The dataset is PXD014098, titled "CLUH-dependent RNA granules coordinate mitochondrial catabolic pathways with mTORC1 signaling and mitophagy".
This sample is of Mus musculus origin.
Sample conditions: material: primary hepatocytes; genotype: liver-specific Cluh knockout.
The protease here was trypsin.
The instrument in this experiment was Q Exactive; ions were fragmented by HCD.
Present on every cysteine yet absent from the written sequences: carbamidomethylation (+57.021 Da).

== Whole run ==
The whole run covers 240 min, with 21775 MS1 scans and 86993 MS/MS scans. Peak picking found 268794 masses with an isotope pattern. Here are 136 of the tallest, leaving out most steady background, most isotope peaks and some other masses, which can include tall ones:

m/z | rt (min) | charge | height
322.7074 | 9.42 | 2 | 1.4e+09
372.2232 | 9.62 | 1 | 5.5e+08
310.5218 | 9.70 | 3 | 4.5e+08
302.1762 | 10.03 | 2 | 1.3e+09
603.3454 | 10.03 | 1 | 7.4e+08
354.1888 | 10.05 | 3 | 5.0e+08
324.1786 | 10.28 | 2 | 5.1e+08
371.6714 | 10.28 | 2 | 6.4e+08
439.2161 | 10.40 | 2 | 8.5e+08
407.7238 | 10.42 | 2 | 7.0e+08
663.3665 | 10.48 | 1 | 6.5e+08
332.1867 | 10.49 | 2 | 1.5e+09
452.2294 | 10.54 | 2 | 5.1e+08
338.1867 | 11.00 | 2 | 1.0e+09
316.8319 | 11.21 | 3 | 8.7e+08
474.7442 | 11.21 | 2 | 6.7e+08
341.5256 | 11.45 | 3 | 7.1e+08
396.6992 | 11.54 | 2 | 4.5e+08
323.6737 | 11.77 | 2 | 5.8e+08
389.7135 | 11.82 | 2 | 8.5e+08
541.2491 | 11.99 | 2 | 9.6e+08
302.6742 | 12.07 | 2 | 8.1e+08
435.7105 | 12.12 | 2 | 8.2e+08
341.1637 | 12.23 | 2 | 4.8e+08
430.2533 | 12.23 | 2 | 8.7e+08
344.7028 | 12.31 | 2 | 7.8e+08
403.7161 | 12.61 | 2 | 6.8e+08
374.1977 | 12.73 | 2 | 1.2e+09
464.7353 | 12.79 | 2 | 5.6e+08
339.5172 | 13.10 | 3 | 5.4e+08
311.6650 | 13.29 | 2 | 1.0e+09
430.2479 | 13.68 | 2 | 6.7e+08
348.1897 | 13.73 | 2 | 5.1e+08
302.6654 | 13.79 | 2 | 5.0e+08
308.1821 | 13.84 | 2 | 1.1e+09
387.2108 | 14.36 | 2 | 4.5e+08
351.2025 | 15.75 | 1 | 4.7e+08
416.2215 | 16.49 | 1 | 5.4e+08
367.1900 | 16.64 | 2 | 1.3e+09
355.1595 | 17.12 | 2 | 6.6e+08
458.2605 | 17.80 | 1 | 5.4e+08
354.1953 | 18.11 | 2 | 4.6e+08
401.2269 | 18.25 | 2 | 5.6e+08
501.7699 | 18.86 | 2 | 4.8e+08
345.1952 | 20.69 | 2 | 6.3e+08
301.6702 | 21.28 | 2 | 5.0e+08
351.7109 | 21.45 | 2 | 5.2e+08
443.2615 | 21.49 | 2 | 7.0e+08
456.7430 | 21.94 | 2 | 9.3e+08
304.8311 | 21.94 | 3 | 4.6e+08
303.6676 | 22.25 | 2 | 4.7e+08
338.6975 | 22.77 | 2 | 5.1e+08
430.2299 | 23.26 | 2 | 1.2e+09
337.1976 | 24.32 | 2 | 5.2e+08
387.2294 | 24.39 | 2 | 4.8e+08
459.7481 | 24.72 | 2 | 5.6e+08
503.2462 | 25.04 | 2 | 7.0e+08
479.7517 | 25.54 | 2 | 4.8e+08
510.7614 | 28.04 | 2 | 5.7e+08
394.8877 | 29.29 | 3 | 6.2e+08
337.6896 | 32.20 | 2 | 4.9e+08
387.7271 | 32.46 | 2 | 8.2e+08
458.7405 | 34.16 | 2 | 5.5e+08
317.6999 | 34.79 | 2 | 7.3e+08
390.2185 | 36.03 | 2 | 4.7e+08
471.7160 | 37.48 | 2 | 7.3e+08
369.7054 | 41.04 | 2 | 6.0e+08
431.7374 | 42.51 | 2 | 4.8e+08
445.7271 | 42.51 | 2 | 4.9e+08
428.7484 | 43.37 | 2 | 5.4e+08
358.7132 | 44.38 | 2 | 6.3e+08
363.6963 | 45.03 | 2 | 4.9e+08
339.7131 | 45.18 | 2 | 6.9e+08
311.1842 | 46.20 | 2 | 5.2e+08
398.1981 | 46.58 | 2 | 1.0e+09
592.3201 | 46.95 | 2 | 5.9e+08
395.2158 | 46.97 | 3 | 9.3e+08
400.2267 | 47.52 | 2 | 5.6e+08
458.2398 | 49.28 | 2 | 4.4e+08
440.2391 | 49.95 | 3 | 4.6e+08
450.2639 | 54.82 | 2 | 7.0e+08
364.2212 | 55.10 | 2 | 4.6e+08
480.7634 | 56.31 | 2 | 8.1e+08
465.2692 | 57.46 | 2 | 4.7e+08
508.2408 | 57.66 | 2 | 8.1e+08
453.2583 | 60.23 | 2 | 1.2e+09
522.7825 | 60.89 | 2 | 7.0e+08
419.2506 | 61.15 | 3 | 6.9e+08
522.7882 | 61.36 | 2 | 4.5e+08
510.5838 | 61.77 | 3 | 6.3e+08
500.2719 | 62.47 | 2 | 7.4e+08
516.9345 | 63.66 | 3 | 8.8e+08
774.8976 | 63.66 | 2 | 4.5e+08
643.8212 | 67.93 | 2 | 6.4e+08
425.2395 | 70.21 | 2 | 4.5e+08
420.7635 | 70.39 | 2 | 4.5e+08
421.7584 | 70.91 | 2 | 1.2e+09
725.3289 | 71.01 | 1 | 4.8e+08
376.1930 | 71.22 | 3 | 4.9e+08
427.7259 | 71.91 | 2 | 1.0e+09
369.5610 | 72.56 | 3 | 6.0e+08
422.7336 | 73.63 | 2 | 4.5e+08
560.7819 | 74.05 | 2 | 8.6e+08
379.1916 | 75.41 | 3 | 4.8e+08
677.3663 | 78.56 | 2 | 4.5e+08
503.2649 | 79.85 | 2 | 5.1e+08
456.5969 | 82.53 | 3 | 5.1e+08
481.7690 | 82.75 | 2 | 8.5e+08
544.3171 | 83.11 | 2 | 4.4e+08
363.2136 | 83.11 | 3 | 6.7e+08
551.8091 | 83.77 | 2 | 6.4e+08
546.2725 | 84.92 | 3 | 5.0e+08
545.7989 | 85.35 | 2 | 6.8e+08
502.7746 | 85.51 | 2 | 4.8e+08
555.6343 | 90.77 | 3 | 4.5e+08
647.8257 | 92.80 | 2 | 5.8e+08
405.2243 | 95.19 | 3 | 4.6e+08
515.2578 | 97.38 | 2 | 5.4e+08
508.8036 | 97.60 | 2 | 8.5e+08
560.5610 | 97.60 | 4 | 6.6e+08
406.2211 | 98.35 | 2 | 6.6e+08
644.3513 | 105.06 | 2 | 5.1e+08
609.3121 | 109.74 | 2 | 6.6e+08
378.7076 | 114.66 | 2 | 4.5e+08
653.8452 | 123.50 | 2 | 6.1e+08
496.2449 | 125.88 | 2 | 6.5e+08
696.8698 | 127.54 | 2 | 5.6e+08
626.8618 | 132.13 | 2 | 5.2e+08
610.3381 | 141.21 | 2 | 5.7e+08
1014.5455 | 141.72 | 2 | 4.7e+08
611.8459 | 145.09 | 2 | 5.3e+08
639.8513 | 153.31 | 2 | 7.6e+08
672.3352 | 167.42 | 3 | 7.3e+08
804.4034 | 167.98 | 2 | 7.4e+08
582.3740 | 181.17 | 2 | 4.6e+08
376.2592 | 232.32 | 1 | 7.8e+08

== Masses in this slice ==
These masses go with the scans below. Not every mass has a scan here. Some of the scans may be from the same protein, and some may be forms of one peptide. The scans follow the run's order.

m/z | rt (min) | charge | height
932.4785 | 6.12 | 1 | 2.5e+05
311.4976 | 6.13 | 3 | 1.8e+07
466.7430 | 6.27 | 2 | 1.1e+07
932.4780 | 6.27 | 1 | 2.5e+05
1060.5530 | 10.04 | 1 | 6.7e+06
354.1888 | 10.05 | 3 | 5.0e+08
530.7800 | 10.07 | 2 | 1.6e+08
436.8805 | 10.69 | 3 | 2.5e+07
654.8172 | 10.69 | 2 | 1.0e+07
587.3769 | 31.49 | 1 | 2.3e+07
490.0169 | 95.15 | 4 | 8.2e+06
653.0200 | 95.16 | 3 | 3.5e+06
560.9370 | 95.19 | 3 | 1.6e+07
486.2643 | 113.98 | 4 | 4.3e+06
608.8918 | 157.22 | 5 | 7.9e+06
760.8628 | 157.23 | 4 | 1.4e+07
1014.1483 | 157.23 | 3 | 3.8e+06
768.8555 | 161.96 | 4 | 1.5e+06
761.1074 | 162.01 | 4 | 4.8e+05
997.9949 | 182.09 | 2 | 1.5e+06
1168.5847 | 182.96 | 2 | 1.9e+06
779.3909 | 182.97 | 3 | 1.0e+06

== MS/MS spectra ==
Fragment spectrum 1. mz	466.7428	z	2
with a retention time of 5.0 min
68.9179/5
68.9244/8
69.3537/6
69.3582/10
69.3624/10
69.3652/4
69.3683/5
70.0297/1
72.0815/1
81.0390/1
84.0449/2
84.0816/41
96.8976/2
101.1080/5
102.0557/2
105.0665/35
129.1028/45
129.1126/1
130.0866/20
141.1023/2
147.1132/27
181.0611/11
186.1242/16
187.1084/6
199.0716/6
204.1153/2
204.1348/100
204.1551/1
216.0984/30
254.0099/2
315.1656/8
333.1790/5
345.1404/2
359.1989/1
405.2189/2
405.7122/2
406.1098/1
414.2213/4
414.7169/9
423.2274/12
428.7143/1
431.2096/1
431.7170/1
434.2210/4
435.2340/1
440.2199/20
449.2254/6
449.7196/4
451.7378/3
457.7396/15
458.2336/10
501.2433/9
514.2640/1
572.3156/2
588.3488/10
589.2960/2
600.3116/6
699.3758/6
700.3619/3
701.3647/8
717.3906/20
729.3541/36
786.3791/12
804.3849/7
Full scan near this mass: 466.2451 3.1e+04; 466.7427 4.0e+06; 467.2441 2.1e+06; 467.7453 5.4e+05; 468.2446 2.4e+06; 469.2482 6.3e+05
Matched peaks: y1 147.1132, y2 204.1348, y3 333.1790, y5 588.3488, y6 717.3906, y6++ 359.1989, y7++ 423.2274, b2 216.0984, b3 345.1404, b4 501.2433, b5 600.3116, b6 729.3541, b7 786.3791, y1-H2O 129.1028, y1-NH3 130.0866, y2-H2O 186.1242, y2-NH3 187.1084, y3-H2O 315.1656, y6-H2O 699.3758, y6-NH3 700.3619, y7-H2O++ 414.2213, y7-NH3++ 414.7169, b2-NH3 199.0716, a5 572.3156, p-H2O++ 457.7396, p-NH3++ 458.2336, ERVE internal 514.2640, imm(V) 72.0815, imm(E-H2O) 84.0449, imm(K-NH3) 84.0816, imm(K) 101.1080, imm(E) 102.0557, imm(R) 129.1126
Hits:
1. SQERVEGK (firm)
From: Argininosuccinate synthase (Ass1, P16460)

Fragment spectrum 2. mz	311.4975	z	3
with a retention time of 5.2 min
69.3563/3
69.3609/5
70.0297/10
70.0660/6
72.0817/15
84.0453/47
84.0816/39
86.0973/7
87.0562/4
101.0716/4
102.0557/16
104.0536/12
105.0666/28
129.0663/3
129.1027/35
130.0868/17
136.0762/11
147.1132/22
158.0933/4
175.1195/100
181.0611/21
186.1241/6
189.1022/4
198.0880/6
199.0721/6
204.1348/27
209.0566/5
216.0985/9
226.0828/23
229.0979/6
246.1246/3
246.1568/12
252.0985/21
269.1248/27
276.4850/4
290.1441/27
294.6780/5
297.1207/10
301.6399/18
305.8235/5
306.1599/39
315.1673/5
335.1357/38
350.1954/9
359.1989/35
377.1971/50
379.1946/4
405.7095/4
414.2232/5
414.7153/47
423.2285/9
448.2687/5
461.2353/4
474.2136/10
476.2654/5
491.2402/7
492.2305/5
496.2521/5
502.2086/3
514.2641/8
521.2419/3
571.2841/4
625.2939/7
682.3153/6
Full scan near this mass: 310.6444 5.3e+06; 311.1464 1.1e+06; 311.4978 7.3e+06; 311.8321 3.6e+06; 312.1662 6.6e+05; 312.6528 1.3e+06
Same neutral mass as scan 1, at another charge and at about the same time. Recurring here: that scan's b2, y1, y2, y6++ and y7++.
Matched peaks: y1 147.1132, y2 204.1348, y5++ 294.6780, y6++ 359.1989, y7++ 423.2285, b2 216.0985, y1-H2O 129.1027, y1-NH3 130.0868, y2-H2O 186.1241, y3-H2O 315.1673, y6-H2O++ 350.1954, y7-H2O++ 414.2232, y7-NH3++ 414.7153, b2-H2O 198.0880, b2-NH3 199.0721, p-NH3+++ 305.8235, ERVE internal 514.2641, imm(V) 72.0817, imm(E-H2O) 84.0453, imm(K-NH3) 84.0816, imm(Q) 101.0716, imm(E) 102.0557
Hits:
1. SQERVEGK (firm)
From: Argininosuccinate synthase (Ass1, P16460)

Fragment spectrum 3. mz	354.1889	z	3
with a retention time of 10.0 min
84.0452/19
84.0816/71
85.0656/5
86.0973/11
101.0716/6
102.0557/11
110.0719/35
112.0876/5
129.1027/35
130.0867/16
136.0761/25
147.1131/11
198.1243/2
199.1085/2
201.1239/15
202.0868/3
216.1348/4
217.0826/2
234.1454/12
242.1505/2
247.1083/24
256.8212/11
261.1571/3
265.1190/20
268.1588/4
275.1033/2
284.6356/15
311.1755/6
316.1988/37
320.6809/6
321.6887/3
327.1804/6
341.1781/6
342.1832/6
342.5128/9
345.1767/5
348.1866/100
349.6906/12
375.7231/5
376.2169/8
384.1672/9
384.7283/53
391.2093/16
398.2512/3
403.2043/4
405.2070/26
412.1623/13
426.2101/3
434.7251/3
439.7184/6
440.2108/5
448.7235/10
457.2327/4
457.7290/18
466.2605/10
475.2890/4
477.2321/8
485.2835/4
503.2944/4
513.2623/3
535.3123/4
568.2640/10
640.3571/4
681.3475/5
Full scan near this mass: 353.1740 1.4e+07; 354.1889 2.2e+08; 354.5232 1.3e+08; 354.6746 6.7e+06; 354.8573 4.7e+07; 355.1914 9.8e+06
Matched peaks: y1 147.1131, y2 234.1454, y4 475.2890, y5++ 316.1988, y6++ 384.7283, y6+++ 256.8212, y7++ 466.2605, y7+++ 311.1755, b7++ 457.7290, y1-H2O 129.1027, y1-NH3 130.0867, y2-H2O 216.1348, y3-NH3 345.1767, y6-H2O++ 375.7231, y6-NH3++ 376.2169, b2-H2O 275.1033, b3-H2O 412.1623, b4-H2O 568.2640, b4-H2O++ 284.6356, b5-H2O 681.3475, b5-H2O++ 341.1781, b6-H2O++ 405.2070, b7-H2O++ 448.7235, a1 102.0557, a2 265.1190, p-H2O+++ 348.1866, LQ internal 242.1505, RLQ internal 398.2512, YHR internal 457.2327, RLQS internal 485.2835, HRLQ internal 535.3123, imm(E-H2O) 84.0452, imm(K-NH3) 84.0816, imm(L/I) 86.0973, imm(Q) 101.0716, imm(H) 110.0719, imm(R-NH3) 112.0876, imm(Y) 136.0761
Hits:
1. EYHRLQSK (firm)
From: Argininosuccinate synthase (Ass1, P16460)

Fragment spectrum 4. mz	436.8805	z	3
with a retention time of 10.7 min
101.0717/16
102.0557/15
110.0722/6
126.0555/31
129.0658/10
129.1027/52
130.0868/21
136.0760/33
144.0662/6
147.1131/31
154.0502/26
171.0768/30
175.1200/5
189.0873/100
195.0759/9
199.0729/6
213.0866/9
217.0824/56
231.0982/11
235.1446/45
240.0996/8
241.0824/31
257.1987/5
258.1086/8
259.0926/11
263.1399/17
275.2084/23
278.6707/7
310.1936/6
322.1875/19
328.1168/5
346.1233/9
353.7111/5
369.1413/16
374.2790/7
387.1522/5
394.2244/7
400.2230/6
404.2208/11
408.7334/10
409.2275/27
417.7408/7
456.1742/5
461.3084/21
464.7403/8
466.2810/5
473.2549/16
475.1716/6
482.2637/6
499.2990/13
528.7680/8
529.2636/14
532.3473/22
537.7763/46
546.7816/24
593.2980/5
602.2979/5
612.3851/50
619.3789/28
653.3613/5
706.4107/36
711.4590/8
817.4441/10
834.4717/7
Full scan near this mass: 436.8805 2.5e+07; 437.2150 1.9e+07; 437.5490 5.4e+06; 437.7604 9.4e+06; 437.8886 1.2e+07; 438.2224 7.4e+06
Matched peaks: y1 147.1131, y2 275.2084, y3 374.2790, y4 461.3084, y5 532.3473, y6 619.3789, y6++ 310.1936, y7 706.4107, y7++ 353.7111, y8 834.4717, y8++ 417.7408, y9++ 482.2637, y10++ 546.7816, b2 217.0824, b3 346.1233, b4 475.1716, y1-H2O 129.1027, y1-NH3 130.0868, y2-H2O 257.1987, y8-NH3 817.4441, y8-H2O++ 408.7334, y8-NH3++ 409.2275, y9-H2O++ 473.2549, y10-H2O++ 537.7763, y11-H2O++ 602.2979, b2-H2O 199.0729, b3-H2O 328.1168, a2 189.0873, EE-CO internal 231.0982, EQ-H2O internal 240.0996, EE-H2O internal 241.0824, EQ internal 258.1086, EE internal 259.0926, EEQ-H2O internal 369.1413, EEQ internal 387.1522, imm(Q) 101.0717, imm(E) 102.0557
Hits:
1. SEEEQSSASVKK (firm)
From: Heterogeneous nuclear ribonucleoproteins C1/C2 (Hnrnpc, Q9Z204)

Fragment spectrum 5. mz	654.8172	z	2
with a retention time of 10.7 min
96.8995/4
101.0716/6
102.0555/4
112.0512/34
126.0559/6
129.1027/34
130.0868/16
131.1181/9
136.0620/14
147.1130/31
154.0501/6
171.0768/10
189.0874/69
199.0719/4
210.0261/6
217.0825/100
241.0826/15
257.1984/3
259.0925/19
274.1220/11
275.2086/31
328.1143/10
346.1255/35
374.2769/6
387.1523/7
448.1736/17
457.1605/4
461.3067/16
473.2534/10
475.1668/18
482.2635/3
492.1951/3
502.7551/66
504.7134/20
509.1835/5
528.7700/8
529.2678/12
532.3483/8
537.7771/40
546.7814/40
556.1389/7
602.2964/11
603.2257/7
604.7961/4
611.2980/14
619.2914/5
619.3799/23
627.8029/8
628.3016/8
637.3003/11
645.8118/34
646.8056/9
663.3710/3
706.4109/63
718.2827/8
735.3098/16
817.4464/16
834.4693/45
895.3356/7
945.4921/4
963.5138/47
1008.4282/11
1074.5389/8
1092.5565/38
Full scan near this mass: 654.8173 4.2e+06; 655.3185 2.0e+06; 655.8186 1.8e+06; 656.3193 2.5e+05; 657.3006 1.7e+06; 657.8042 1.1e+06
The same neutral mass as scan 4, in a different charge state and at about the same time. Recurring here: scan 4's y3, y4, y5, y6, y7, y8, y9++ and y10++.
Matched peaks: y1 147.1130, y2 275.2086, y3 374.2769, y4 461.3067, y5 532.3483, y6 619.3799, y7 706.4109, y8 834.4693, y9 963.5138, y9++ 482.2635, y10 1092.5565, y10++ 546.7814, y11++ 611.2980, b2 217.0825, b3 346.1255, b4 475.1668, b5 603.2257, y1-H2O 129.1027, y1-NH3 130.0868, y2-H2O 257.1984, y8-NH3 817.4464, y9-H2O++ 473.2534, y10-H2O 1074.5389, y10-H2O++ 537.7771, y11-H2O++ 602.2964, b2-H2O 199.0719, b3-H2O 328.1143, b4-H2O 457.1605, a2 189.0874, p-H2O++ 645.8118, EE-H2O internal 241.0826, EE internal 259.0925, EEQ internal 387.1523, imm(Q) 101.0716, imm(E) 102.0555
Hits:
1. SEEEQSSASVKK (firm)
From: Heterogeneous nuclear ribonucleoproteins C1/C2 (Hnrnpc, Q9Z204)

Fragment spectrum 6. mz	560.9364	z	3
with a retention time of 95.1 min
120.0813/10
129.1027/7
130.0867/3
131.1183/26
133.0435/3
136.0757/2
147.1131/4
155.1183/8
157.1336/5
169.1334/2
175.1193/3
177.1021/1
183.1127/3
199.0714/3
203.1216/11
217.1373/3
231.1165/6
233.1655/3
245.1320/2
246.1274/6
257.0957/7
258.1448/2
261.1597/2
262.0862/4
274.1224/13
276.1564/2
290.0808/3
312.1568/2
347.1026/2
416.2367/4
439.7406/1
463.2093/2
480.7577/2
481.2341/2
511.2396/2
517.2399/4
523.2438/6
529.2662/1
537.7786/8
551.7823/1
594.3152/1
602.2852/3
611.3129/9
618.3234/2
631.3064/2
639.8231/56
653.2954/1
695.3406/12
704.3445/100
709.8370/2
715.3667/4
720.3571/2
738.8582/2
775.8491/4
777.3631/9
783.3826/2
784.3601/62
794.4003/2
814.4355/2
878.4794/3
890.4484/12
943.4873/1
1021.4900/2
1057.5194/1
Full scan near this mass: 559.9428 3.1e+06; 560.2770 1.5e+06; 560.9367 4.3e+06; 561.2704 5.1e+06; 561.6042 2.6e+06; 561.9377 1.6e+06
Matched peaks: y1 175.1193, y3 463.2093, y6++ 416.2367, y7++ 480.7577, y8++ 537.7786, y9++ 611.3129, y10++ 639.8231, y11++ 704.3445, y12++ 784.3601, y12+++ 523.2438, b2 274.1224, y4-NH3 602.2852, y5-NH3 715.3667, y6-NH3 814.4355, y7-NH3 943.4873, y8-NH3 1057.5194, y8-NH3++ 529.2662, y10-NH3++ 631.3064, y11-H2O++ 695.3406, y12-NH3++ 775.8491, a2 246.1274, CE-CO internal 262.0862, CE internal 290.0808, CEG internal 347.1026, imm(F) 120.0813, imm(C(cam)) 133.0435
Hits:
1. LCEGFNEVLRQCR (firm)
From: Coiled-coil-helix-coiled-coil-helix domain-containing protein 2 (Chchd2, Q9D1L0)

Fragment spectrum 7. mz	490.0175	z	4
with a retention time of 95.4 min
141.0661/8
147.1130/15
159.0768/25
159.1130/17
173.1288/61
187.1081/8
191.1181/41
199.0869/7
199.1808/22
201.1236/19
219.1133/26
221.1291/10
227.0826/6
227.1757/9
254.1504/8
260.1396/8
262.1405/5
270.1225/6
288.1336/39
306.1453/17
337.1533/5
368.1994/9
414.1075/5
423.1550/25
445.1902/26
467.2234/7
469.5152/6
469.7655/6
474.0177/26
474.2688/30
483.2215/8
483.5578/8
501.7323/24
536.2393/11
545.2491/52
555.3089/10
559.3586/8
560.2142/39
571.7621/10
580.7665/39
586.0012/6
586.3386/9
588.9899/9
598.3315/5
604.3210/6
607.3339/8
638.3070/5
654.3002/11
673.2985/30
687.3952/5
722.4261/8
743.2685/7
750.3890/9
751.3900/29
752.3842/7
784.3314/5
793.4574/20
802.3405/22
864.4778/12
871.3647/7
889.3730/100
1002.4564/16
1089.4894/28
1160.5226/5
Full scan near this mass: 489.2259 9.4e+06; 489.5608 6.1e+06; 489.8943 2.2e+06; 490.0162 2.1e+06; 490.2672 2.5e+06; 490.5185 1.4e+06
Matched peaks: y1 147.1130, y16+++ 607.3339, b7++ 368.1994, b9++ 474.2688, b15+++ 555.3089, b16+++ 604.3210, y6-NH3 750.3890, p-CH4SO++++ 474.0177
Hits:
1. HGVGRIDIVENRFIGM(+15.99)K (good)
From: Argininosuccinate synthase (Ass1, P16460)

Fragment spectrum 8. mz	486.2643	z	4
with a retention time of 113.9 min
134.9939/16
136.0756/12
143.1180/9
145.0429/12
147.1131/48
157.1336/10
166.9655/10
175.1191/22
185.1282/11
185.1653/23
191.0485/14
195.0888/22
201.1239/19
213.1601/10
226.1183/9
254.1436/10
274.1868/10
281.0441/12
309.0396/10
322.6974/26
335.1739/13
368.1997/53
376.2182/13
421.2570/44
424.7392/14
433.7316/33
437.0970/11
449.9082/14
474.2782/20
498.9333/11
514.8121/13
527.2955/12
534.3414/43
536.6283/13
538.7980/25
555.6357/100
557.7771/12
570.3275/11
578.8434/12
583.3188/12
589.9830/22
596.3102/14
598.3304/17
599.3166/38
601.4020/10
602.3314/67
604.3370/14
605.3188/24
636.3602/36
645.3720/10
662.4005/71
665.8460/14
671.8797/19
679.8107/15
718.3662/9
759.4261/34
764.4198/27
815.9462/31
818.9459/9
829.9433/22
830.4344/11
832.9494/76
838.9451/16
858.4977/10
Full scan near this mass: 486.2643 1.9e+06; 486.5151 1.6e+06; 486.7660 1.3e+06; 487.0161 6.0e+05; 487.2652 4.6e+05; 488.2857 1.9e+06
Against scan 7, this peptide measures about 15.01 Da lighter. The peaks in common include scan 7's b7++, b9++ and y1. Shifted by that mass, divided by the ion's charge: that scan's b16+++ to 599.3166, y16+++ to 602.3314.
Matched peaks: y1 147.1131, y3 335.1739, y6++ 376.2182, y7++ 433.7316, y10++ 604.3370, y15+++ 583.3188, y16+++ 602.3314, b2 195.0888, b5++ 254.1436, b7++ 368.1997, b8++ 424.7392, b9++ 474.2782, b10++ 538.7980, b11++ 596.3102, b12+++ 449.9082, b13+++ 498.9333, b14+++ 536.6283, b15++ 832.9494, b15+++ 555.6357, b16+++ 599.3166, y14-H2O++ 815.9462, b7-NH3 718.3662, b12-NH3++ 665.8460, IV-CO internal 185.1653, IV internal 213.1601
Hits:
1. HGVGRIDIVEN(+0.98)RFIGMK (firm)
From: Argininosuccinate synthase (Ass1, P16460)

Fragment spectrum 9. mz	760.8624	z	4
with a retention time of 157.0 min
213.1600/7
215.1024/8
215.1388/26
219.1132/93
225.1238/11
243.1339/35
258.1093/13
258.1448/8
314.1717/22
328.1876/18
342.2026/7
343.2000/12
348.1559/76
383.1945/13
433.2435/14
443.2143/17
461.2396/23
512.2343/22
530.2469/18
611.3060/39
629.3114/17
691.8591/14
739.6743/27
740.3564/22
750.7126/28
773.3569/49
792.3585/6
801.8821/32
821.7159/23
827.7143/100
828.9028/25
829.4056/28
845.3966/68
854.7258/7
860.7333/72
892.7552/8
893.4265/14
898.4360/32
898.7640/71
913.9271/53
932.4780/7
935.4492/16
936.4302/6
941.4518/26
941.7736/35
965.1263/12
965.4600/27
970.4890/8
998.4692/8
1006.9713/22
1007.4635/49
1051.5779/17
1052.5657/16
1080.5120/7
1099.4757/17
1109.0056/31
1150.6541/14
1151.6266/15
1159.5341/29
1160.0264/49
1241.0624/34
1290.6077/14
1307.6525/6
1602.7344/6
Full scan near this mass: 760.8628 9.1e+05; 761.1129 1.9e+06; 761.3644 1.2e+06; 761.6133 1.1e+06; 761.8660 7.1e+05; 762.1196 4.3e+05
Matched peaks: y7+++ 314.1717, y12 1602.7344, y12++ 801.8821, y13++ 845.3966, y14++ 913.9271, y15++ 1006.9713, y16++ 1080.5120, y17++ 1109.0056, y17+++ 739.6743, y18++ 1159.5341, y18+++ 773.3569, y19++ 1241.0624, y19+++ 827.7143, y20++ 1290.6077, y20+++ 860.7333, y21+++ 898.4360, y22+++ 941.4518, y23+++ 965.1263, b2 219.1132, b3 348.1559, b4 461.2396, b23+++ 965.4600, y2-NH3 258.1448, y15-NH3++ 998.4692, a4 433.2435, LV internal 213.1600, EL-CO internal 215.1388, EL-H2O internal 225.1238, EL internal 243.1339, ELV internal 342.2026, y21+++ isotope 898.7640, y18++ isotope 1160.0264
Hits:
1. FAELVYTGFWHSPECEFVRHCIQK (firm)
From: Argininosuccinate synthase (Ass1, P16460)

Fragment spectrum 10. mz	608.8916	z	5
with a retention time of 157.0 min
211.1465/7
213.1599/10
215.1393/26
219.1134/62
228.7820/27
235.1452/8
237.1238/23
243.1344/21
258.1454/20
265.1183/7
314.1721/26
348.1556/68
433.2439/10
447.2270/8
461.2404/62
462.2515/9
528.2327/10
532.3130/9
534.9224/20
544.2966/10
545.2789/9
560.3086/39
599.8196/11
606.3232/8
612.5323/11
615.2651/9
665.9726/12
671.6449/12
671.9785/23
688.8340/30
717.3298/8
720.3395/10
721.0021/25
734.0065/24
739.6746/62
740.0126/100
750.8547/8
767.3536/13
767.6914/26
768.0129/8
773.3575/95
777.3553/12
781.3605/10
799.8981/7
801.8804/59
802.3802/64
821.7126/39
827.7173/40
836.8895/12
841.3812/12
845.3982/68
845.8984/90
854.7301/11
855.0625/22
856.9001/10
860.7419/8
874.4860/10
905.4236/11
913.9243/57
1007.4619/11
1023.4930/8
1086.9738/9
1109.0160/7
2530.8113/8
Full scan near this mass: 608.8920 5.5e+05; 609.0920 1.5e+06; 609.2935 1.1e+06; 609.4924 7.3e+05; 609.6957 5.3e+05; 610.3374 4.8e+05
The same neutral mass as scan 9, in a different charge state and at about the same time. Shared peaks include that scan's y12++, y13++, y14++, y17++, y17+++, y18+++, y19+++ and y20+++.
Matched peaks: y7+++ 314.1721, y8++ 544.2966, y10++ 688.8340, y12++ 801.8804, y12+++ 534.9224, y13++ 845.3982, y14++ 913.9243, y15+++ 671.6449, y17++ 1109.0160, y17+++ 739.6746, y18+++ 773.3575, y19+++ 827.7173, y20+++ 860.7419, b2 219.1134, b3 348.1556, b4 461.2404, b5 560.3086, y2-NH3 258.1454, y7-NH3++ 462.2515, y9-H2O++ 599.8196, y13-NH3++ 836.8895, y14-NH3++ 905.4236, a4 433.2439, a5 532.3130, LV internal 213.1599, EL-CO internal 215.1393, YT-CO internal 237.1238, EL internal 243.1344, YT internal 265.1183, GFWH internal 528.2327, y15+++ isotope 671.9785, y17+++ isotope 740.0126, y12++ isotope 802.3802, y13++ isotope 845.8984
Hits:
1. FAELVYTGFWHSPECEFVRHCIQK (firm)
From: Argininosuccinate synthase (Ass1, P16460)

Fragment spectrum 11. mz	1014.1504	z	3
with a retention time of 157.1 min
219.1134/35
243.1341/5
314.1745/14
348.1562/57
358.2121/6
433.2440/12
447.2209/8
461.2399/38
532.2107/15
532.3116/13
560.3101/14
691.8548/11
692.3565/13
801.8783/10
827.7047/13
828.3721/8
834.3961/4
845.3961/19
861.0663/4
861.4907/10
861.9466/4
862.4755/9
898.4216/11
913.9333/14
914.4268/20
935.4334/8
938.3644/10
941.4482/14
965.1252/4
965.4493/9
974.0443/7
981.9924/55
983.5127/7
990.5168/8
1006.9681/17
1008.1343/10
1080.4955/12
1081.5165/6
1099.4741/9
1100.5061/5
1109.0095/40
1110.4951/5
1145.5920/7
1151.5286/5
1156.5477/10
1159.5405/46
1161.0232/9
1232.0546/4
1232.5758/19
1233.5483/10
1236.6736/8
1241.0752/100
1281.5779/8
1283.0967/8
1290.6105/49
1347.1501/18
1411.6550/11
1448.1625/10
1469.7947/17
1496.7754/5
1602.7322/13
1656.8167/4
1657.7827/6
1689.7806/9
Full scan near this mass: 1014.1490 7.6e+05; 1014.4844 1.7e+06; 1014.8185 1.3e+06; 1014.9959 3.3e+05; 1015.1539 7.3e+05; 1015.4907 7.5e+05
Same neutral mass as scan 10, in a different charge state and at about the same time. Recurring here: that scan's b2, b3, b4, b5, y12++, y13++, y14++ and y17++.
Matched peaks: y12 1602.7322, y12++ 801.8783, y13 1689.7806, y13++ 845.3961, y14++ 913.9333, y15++ 1006.9681, y16++ 1080.4955, y17++ 1109.0095, y18++ 1159.5405, y19++ 1241.0752, y20++ 1290.6105, y21++ 1347.1501, y22++ 1411.6550, y22+++ 941.4482, y23+++ 965.1252, b2 219.1134, b3 348.1562, b4 461.2399, b5 560.3101, b18++ 1100.5061, y19-H2O++ 1232.0546, y19-NH3++ 1232.5758, y20-H2O++ 1281.5779, a4 433.2440, a5 532.3116, p-H2O+++ 1008.1343, EL internal 243.1341, AEL internal 314.1745, y14++ isotope 914.4268
Hits:
1. FAELVYTGFWHSPECEFVRHCIQK (firm)
From: Argininosuccinate synthase (Ass1, P16460)

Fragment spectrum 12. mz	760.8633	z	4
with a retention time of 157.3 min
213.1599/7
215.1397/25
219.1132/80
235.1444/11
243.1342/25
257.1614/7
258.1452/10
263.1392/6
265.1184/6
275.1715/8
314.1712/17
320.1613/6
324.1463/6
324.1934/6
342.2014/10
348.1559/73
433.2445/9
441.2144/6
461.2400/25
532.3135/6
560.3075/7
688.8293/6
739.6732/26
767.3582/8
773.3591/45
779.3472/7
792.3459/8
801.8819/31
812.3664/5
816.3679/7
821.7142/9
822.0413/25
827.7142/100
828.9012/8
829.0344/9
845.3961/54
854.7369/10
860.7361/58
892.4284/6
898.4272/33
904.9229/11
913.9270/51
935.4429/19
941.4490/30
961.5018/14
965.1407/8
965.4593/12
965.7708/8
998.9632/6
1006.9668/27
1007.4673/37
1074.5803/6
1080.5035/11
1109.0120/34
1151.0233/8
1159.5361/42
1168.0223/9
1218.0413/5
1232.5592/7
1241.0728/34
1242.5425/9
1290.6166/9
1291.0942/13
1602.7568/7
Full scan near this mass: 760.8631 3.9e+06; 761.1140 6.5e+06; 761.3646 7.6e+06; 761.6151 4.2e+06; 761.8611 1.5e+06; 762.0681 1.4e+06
The same neutral mass as scan 10, in a different charge state and at about the same time. Recurring here: that scan's y12++, y13++, y14++, y17++, y17+++, y18+++, y19+++ and y20+++.
Matched peaks: y2 275.1715, y10++ 688.8293, y12 1602.7568, y12++ 801.8819, y13++ 845.3961, y14++ 913.9270, y15++ 1006.9668, y16++ 1080.5035, y17++ 1109.0120, y17+++ 739.6732, y18++ 1159.5361, y18+++ 773.3591, y19++ 1241.0728, y19+++ 827.7142, y20+++ 860.7361, y21+++ 898.4272, y22+++ 941.4490, b2 219.1132, b3 348.1559, b4 461.2400, b5 560.3075, y2-H2O 257.1614, y2-NH3 258.1452, y14-H2O++ 904.9229, y18-NH3++ 1151.0233, y19-NH3++ 1232.5592, a3 320.1613, a4 433.2445, a5 532.3135, LV internal 213.1599, EL-CO internal 215.1397, VY-CO internal 235.1444, EL internal 243.1342, VY internal 263.1392, YT internal 265.1184, AEL internal 314.1712, WH internal 324.1463, ELV-H2O internal 324.1934, ELV internal 342.2014, y15++ isotope 1007.4673
Hits:
1. FAELVYTGFWHSPECEFVRHCIQK (firm)
From: Argininosuccinate synthase (Ass1, P16460)

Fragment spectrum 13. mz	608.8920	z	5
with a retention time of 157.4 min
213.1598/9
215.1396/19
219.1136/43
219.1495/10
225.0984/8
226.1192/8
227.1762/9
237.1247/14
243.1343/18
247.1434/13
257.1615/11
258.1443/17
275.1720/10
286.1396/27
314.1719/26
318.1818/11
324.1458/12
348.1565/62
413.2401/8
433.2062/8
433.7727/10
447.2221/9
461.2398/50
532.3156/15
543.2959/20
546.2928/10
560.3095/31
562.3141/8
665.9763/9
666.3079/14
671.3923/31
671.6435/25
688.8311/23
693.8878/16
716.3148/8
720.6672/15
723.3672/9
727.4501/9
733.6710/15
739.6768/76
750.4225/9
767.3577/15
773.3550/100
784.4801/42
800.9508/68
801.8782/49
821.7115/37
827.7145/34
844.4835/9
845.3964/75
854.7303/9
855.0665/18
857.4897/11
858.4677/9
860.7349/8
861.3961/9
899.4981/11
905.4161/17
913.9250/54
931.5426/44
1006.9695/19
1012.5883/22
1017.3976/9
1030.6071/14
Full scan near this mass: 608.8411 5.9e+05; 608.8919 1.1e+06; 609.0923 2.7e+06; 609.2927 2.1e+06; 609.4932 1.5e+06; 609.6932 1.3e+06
Same neutral mass as scan 12, at another charge and at about the same time. The peaks in common include scan 12's y12++, y13++, y14++, y15++, y17+++, y18+++, y19+++ and y20+++.
Matched peaks: y2 275.1720, y7+++ 314.1719, y10++ 688.8311, y12++ 801.8782, y13++ 845.3964, y14++ 913.9250, y15++ 1006.9695, y15+++ 671.6435, y16+++ 720.6672, y17+++ 739.6768, y18+++ 773.3550, y19+++ 827.7145, y20+++ 860.7349, b2 219.1136, b3 348.1565, b4 461.2398, b5 560.3095, b6 723.3672, y2-H2O 257.1615, y2-NH3 258.1443, y14-NH3++ 905.4161, a5 532.3156, LV internal 213.1598, EL-CO internal 215.1396, FV-CO internal 219.1495, HS internal 225.0984, EL internal 243.1343, FV internal 247.1434, WH internal 324.1458, AELV internal 413.2401
Hits:
1. FAELVYTGFWHSPECEFVRHCIQK (firm)
From: Argininosuccinate synthase (Ass1, P16460)

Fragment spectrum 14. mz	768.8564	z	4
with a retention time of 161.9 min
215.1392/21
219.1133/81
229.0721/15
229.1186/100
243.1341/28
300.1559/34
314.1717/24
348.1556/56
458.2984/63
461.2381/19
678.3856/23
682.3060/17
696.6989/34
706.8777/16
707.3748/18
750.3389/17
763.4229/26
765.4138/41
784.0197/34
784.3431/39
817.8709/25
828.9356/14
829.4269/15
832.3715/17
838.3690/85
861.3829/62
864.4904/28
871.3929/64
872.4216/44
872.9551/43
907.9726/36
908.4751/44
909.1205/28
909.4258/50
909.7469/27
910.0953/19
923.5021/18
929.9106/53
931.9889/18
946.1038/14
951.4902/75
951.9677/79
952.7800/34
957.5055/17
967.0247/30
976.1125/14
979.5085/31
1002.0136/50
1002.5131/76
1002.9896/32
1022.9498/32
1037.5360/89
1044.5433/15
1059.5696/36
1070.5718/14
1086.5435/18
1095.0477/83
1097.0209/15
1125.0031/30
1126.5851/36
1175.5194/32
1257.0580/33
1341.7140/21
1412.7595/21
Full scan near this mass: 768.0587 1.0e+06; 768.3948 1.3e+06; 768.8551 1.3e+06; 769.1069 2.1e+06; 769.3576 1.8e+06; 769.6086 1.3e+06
Matched peaks: no assignments
Hits: unassigned

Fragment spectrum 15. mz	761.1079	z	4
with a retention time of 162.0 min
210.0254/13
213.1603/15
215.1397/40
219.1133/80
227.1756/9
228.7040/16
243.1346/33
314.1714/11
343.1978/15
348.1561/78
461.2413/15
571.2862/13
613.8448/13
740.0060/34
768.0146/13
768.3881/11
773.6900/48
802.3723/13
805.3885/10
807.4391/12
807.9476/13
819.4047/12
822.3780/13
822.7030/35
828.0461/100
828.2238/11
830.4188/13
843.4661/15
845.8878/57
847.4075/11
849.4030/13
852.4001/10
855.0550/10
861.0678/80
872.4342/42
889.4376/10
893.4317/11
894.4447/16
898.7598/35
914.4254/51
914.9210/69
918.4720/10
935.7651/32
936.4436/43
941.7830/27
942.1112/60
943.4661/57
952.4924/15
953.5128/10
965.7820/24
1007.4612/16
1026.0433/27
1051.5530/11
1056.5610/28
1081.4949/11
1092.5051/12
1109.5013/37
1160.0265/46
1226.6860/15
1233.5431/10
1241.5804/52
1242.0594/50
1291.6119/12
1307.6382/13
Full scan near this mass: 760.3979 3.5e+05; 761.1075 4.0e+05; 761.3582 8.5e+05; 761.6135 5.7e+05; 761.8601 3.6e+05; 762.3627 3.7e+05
Compared with scan 11, this peptide measures about 0.97 Da heavier. The peaks in common include scan 11's b2, b3 and b4. Shifted by that mass, divided by the ion's charge: that scan's y12++ to 802.3723, y13++ to 845.8878, y14++ to 914.4254, y15++ to 1007.4612, y17++ to 1109.5013.
Matched peaks: y12++ 802.3723, y13++ 845.8878, y14++ 914.4254, y15++ 1007.4612, y17++ 1109.5013, y17+++ 740.0060, y18++ 1160.0265, y18+++ 773.6900, y19++ 1241.5804, y19+++ 828.0461, y20+++ 861.0678, y21+++ 898.7598, y22+++ 941.7830, b2 219.1133, b3 348.1561, b4 461.2413, b23+++ 965.7820, LV internal 213.1603, EL-CO internal 215.1397, EL internal 243.1346, AEL internal 314.1714, y14++ isotope 914.9210, y22+++ isotope 942.1112
Hits:
1. FAELVYTGFWHSPECEFVRHCIQ(+0.98)K (fair)
From: Argininosuccinate synthase (Ass1, P16460), if the peptide is right

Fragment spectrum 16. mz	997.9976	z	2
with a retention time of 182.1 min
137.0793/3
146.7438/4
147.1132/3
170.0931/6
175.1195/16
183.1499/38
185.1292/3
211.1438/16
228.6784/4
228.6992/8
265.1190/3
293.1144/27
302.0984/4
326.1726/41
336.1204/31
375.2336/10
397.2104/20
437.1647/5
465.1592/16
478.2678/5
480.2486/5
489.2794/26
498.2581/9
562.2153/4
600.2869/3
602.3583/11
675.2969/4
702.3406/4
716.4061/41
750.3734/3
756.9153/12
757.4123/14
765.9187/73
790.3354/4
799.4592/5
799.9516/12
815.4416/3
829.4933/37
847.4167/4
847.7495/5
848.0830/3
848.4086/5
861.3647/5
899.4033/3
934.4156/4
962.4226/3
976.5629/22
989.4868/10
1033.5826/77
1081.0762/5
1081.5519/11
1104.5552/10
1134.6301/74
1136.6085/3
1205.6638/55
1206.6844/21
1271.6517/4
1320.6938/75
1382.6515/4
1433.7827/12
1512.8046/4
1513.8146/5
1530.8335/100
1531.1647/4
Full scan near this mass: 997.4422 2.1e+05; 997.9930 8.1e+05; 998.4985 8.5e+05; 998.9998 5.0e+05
Matched peaks: y1 175.1195, y3 375.2336, y4 489.2794, y5 602.3583, y6 716.4061, y7 829.4933, y8 976.5629, y9 1033.5826, y10 1134.6301, y11 1205.6638, y12 1320.6938, y13 1433.7827, y14 1530.8335, y14++ 765.9187, b3 336.1204, b4 465.1592, b5 562.2153, b6 675.2969, b7 790.3354, b8 861.3647, b9 962.4226, y14-NH3 1513.8146, y14-H2O++ 756.9153, y14-NH3++ 757.4123, a4 437.1647, a9 934.4156, p-NH3++ 989.4868, PI-CO internal 183.1499, PI internal 211.1438, YE-CO internal 265.1190, YE internal 293.1144, PID internal 326.1726, PIDA internal 397.2104, PIDAT internal 498.2581
Hits:
1. GDYEPIDATGFININSLR (firm)
From: Argininosuccinate synthase (Ass1, P16460)

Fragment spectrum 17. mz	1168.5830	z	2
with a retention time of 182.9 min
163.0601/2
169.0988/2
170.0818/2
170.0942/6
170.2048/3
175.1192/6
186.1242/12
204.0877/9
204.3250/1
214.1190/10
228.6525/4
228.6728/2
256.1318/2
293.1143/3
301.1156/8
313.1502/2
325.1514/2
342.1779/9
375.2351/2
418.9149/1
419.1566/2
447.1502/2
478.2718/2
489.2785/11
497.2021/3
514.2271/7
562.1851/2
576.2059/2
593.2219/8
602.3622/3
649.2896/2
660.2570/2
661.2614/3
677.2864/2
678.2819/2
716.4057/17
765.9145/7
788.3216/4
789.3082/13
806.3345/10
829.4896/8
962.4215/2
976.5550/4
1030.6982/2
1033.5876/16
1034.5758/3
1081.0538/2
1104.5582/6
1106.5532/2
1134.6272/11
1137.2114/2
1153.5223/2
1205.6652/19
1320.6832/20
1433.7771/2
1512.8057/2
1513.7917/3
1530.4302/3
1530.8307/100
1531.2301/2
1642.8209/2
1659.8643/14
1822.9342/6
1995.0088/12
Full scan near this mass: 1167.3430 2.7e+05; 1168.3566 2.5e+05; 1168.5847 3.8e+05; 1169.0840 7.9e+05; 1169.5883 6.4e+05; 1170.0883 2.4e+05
Compared with scan 16, the neutral mass is about 341.17 Da heavier. Recurring here: scan 16's y8, y9, y10, y11, y12, y13, y14 and y14++. Shifted by that mass: scan 16's b3 to 677.2864 (b6 here), b4 to 806.3345 (b7 here).
Matched peaks: y1 175.1192, y3 375.2351, y4 489.2785, y5 602.3622, y6 716.4057, y7 829.4896, y8 976.5550, y9 1033.5876, y10 1134.6272, y11 1205.6652, y12 1320.6832, y13 1433.7771, y14 1530.8307, y14++ 765.9145, y15 1659.8643, y16 1822.9342, b2 214.1190, b3 342.1779, b5 514.2271, b6 677.2864, b7 806.3345, y14-H2O 1512.8057, y14-NH3 1513.7917, b3-NH3 325.1514, b5-NH3 497.2021, b6-NH3 660.2570, b7-H2O 788.3216, b7-NH3 789.3082, a2 186.1242, YE internal 293.1143, QGD internal 301.1156
Hits:
1. NVQGDYEPIDATGFININSLR (firm)
From: Argininosuccinate synthase (Ass1, P16460)

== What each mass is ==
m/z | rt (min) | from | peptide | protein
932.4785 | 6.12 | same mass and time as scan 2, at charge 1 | SQERVEGK | Ass1
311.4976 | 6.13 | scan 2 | SQERVEGK | Ass1
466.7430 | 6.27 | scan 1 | SQERVEGK | Ass1
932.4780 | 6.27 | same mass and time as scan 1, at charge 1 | SQERVEGK | Ass1
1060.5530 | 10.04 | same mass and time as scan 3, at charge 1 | EYHRLQSK | Ass1
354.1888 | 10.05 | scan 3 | EYHRLQSK | Ass1
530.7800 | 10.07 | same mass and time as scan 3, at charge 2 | EYHRLQSK | Ass1
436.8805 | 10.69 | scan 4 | SEEEQSSASVKK | Hnrnpc
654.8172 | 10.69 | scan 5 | SEEEQSSASVKK | Hnrnpc
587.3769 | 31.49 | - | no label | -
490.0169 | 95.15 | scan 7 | HGVGRIDIVENRFIGM(+15.99)K | Ass1
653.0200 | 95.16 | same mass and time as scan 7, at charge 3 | HGVGRIDIVENRFIGM(+15.99)K | Ass1
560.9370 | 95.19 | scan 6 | LCEGFNEVLRQCR | Chchd2
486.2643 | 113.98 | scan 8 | HGVGRIDIVEN(+0.98)RFIGMK | Ass1
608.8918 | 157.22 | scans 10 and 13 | FAELVYTGFWHSPECEFVRHCIQK | Ass1
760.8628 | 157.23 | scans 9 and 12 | FAELVYTGFWHSPECEFVRHCIQK | Ass1
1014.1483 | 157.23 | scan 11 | FAELVYTGFWHSPECEFVRHCIQK | Ass1
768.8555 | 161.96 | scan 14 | no label | -
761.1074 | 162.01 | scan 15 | FAELVYTGFWHSPECEFVRHCIQ(+0.98)K (uncertain) | Ass1, if the peptide is right
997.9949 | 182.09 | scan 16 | GDYEPIDATGFININSLR | Ass1
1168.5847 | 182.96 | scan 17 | NVQGDYEPIDATGFININSLR | Ass1
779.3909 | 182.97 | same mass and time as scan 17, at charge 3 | NVQGDYEPIDATGFININSLR | Ass1

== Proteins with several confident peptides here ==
- Scans 1, 2, 3, 7, 8, 9, 10, 11, 12, 13, 16 and 17: 6 peptides of Argininosuccinate synthase (Ass1, P16460). These scans cover residues 261-277, 317-348, 378-398 and 401-408 of its 412 residues. Scan 15 may belong here too.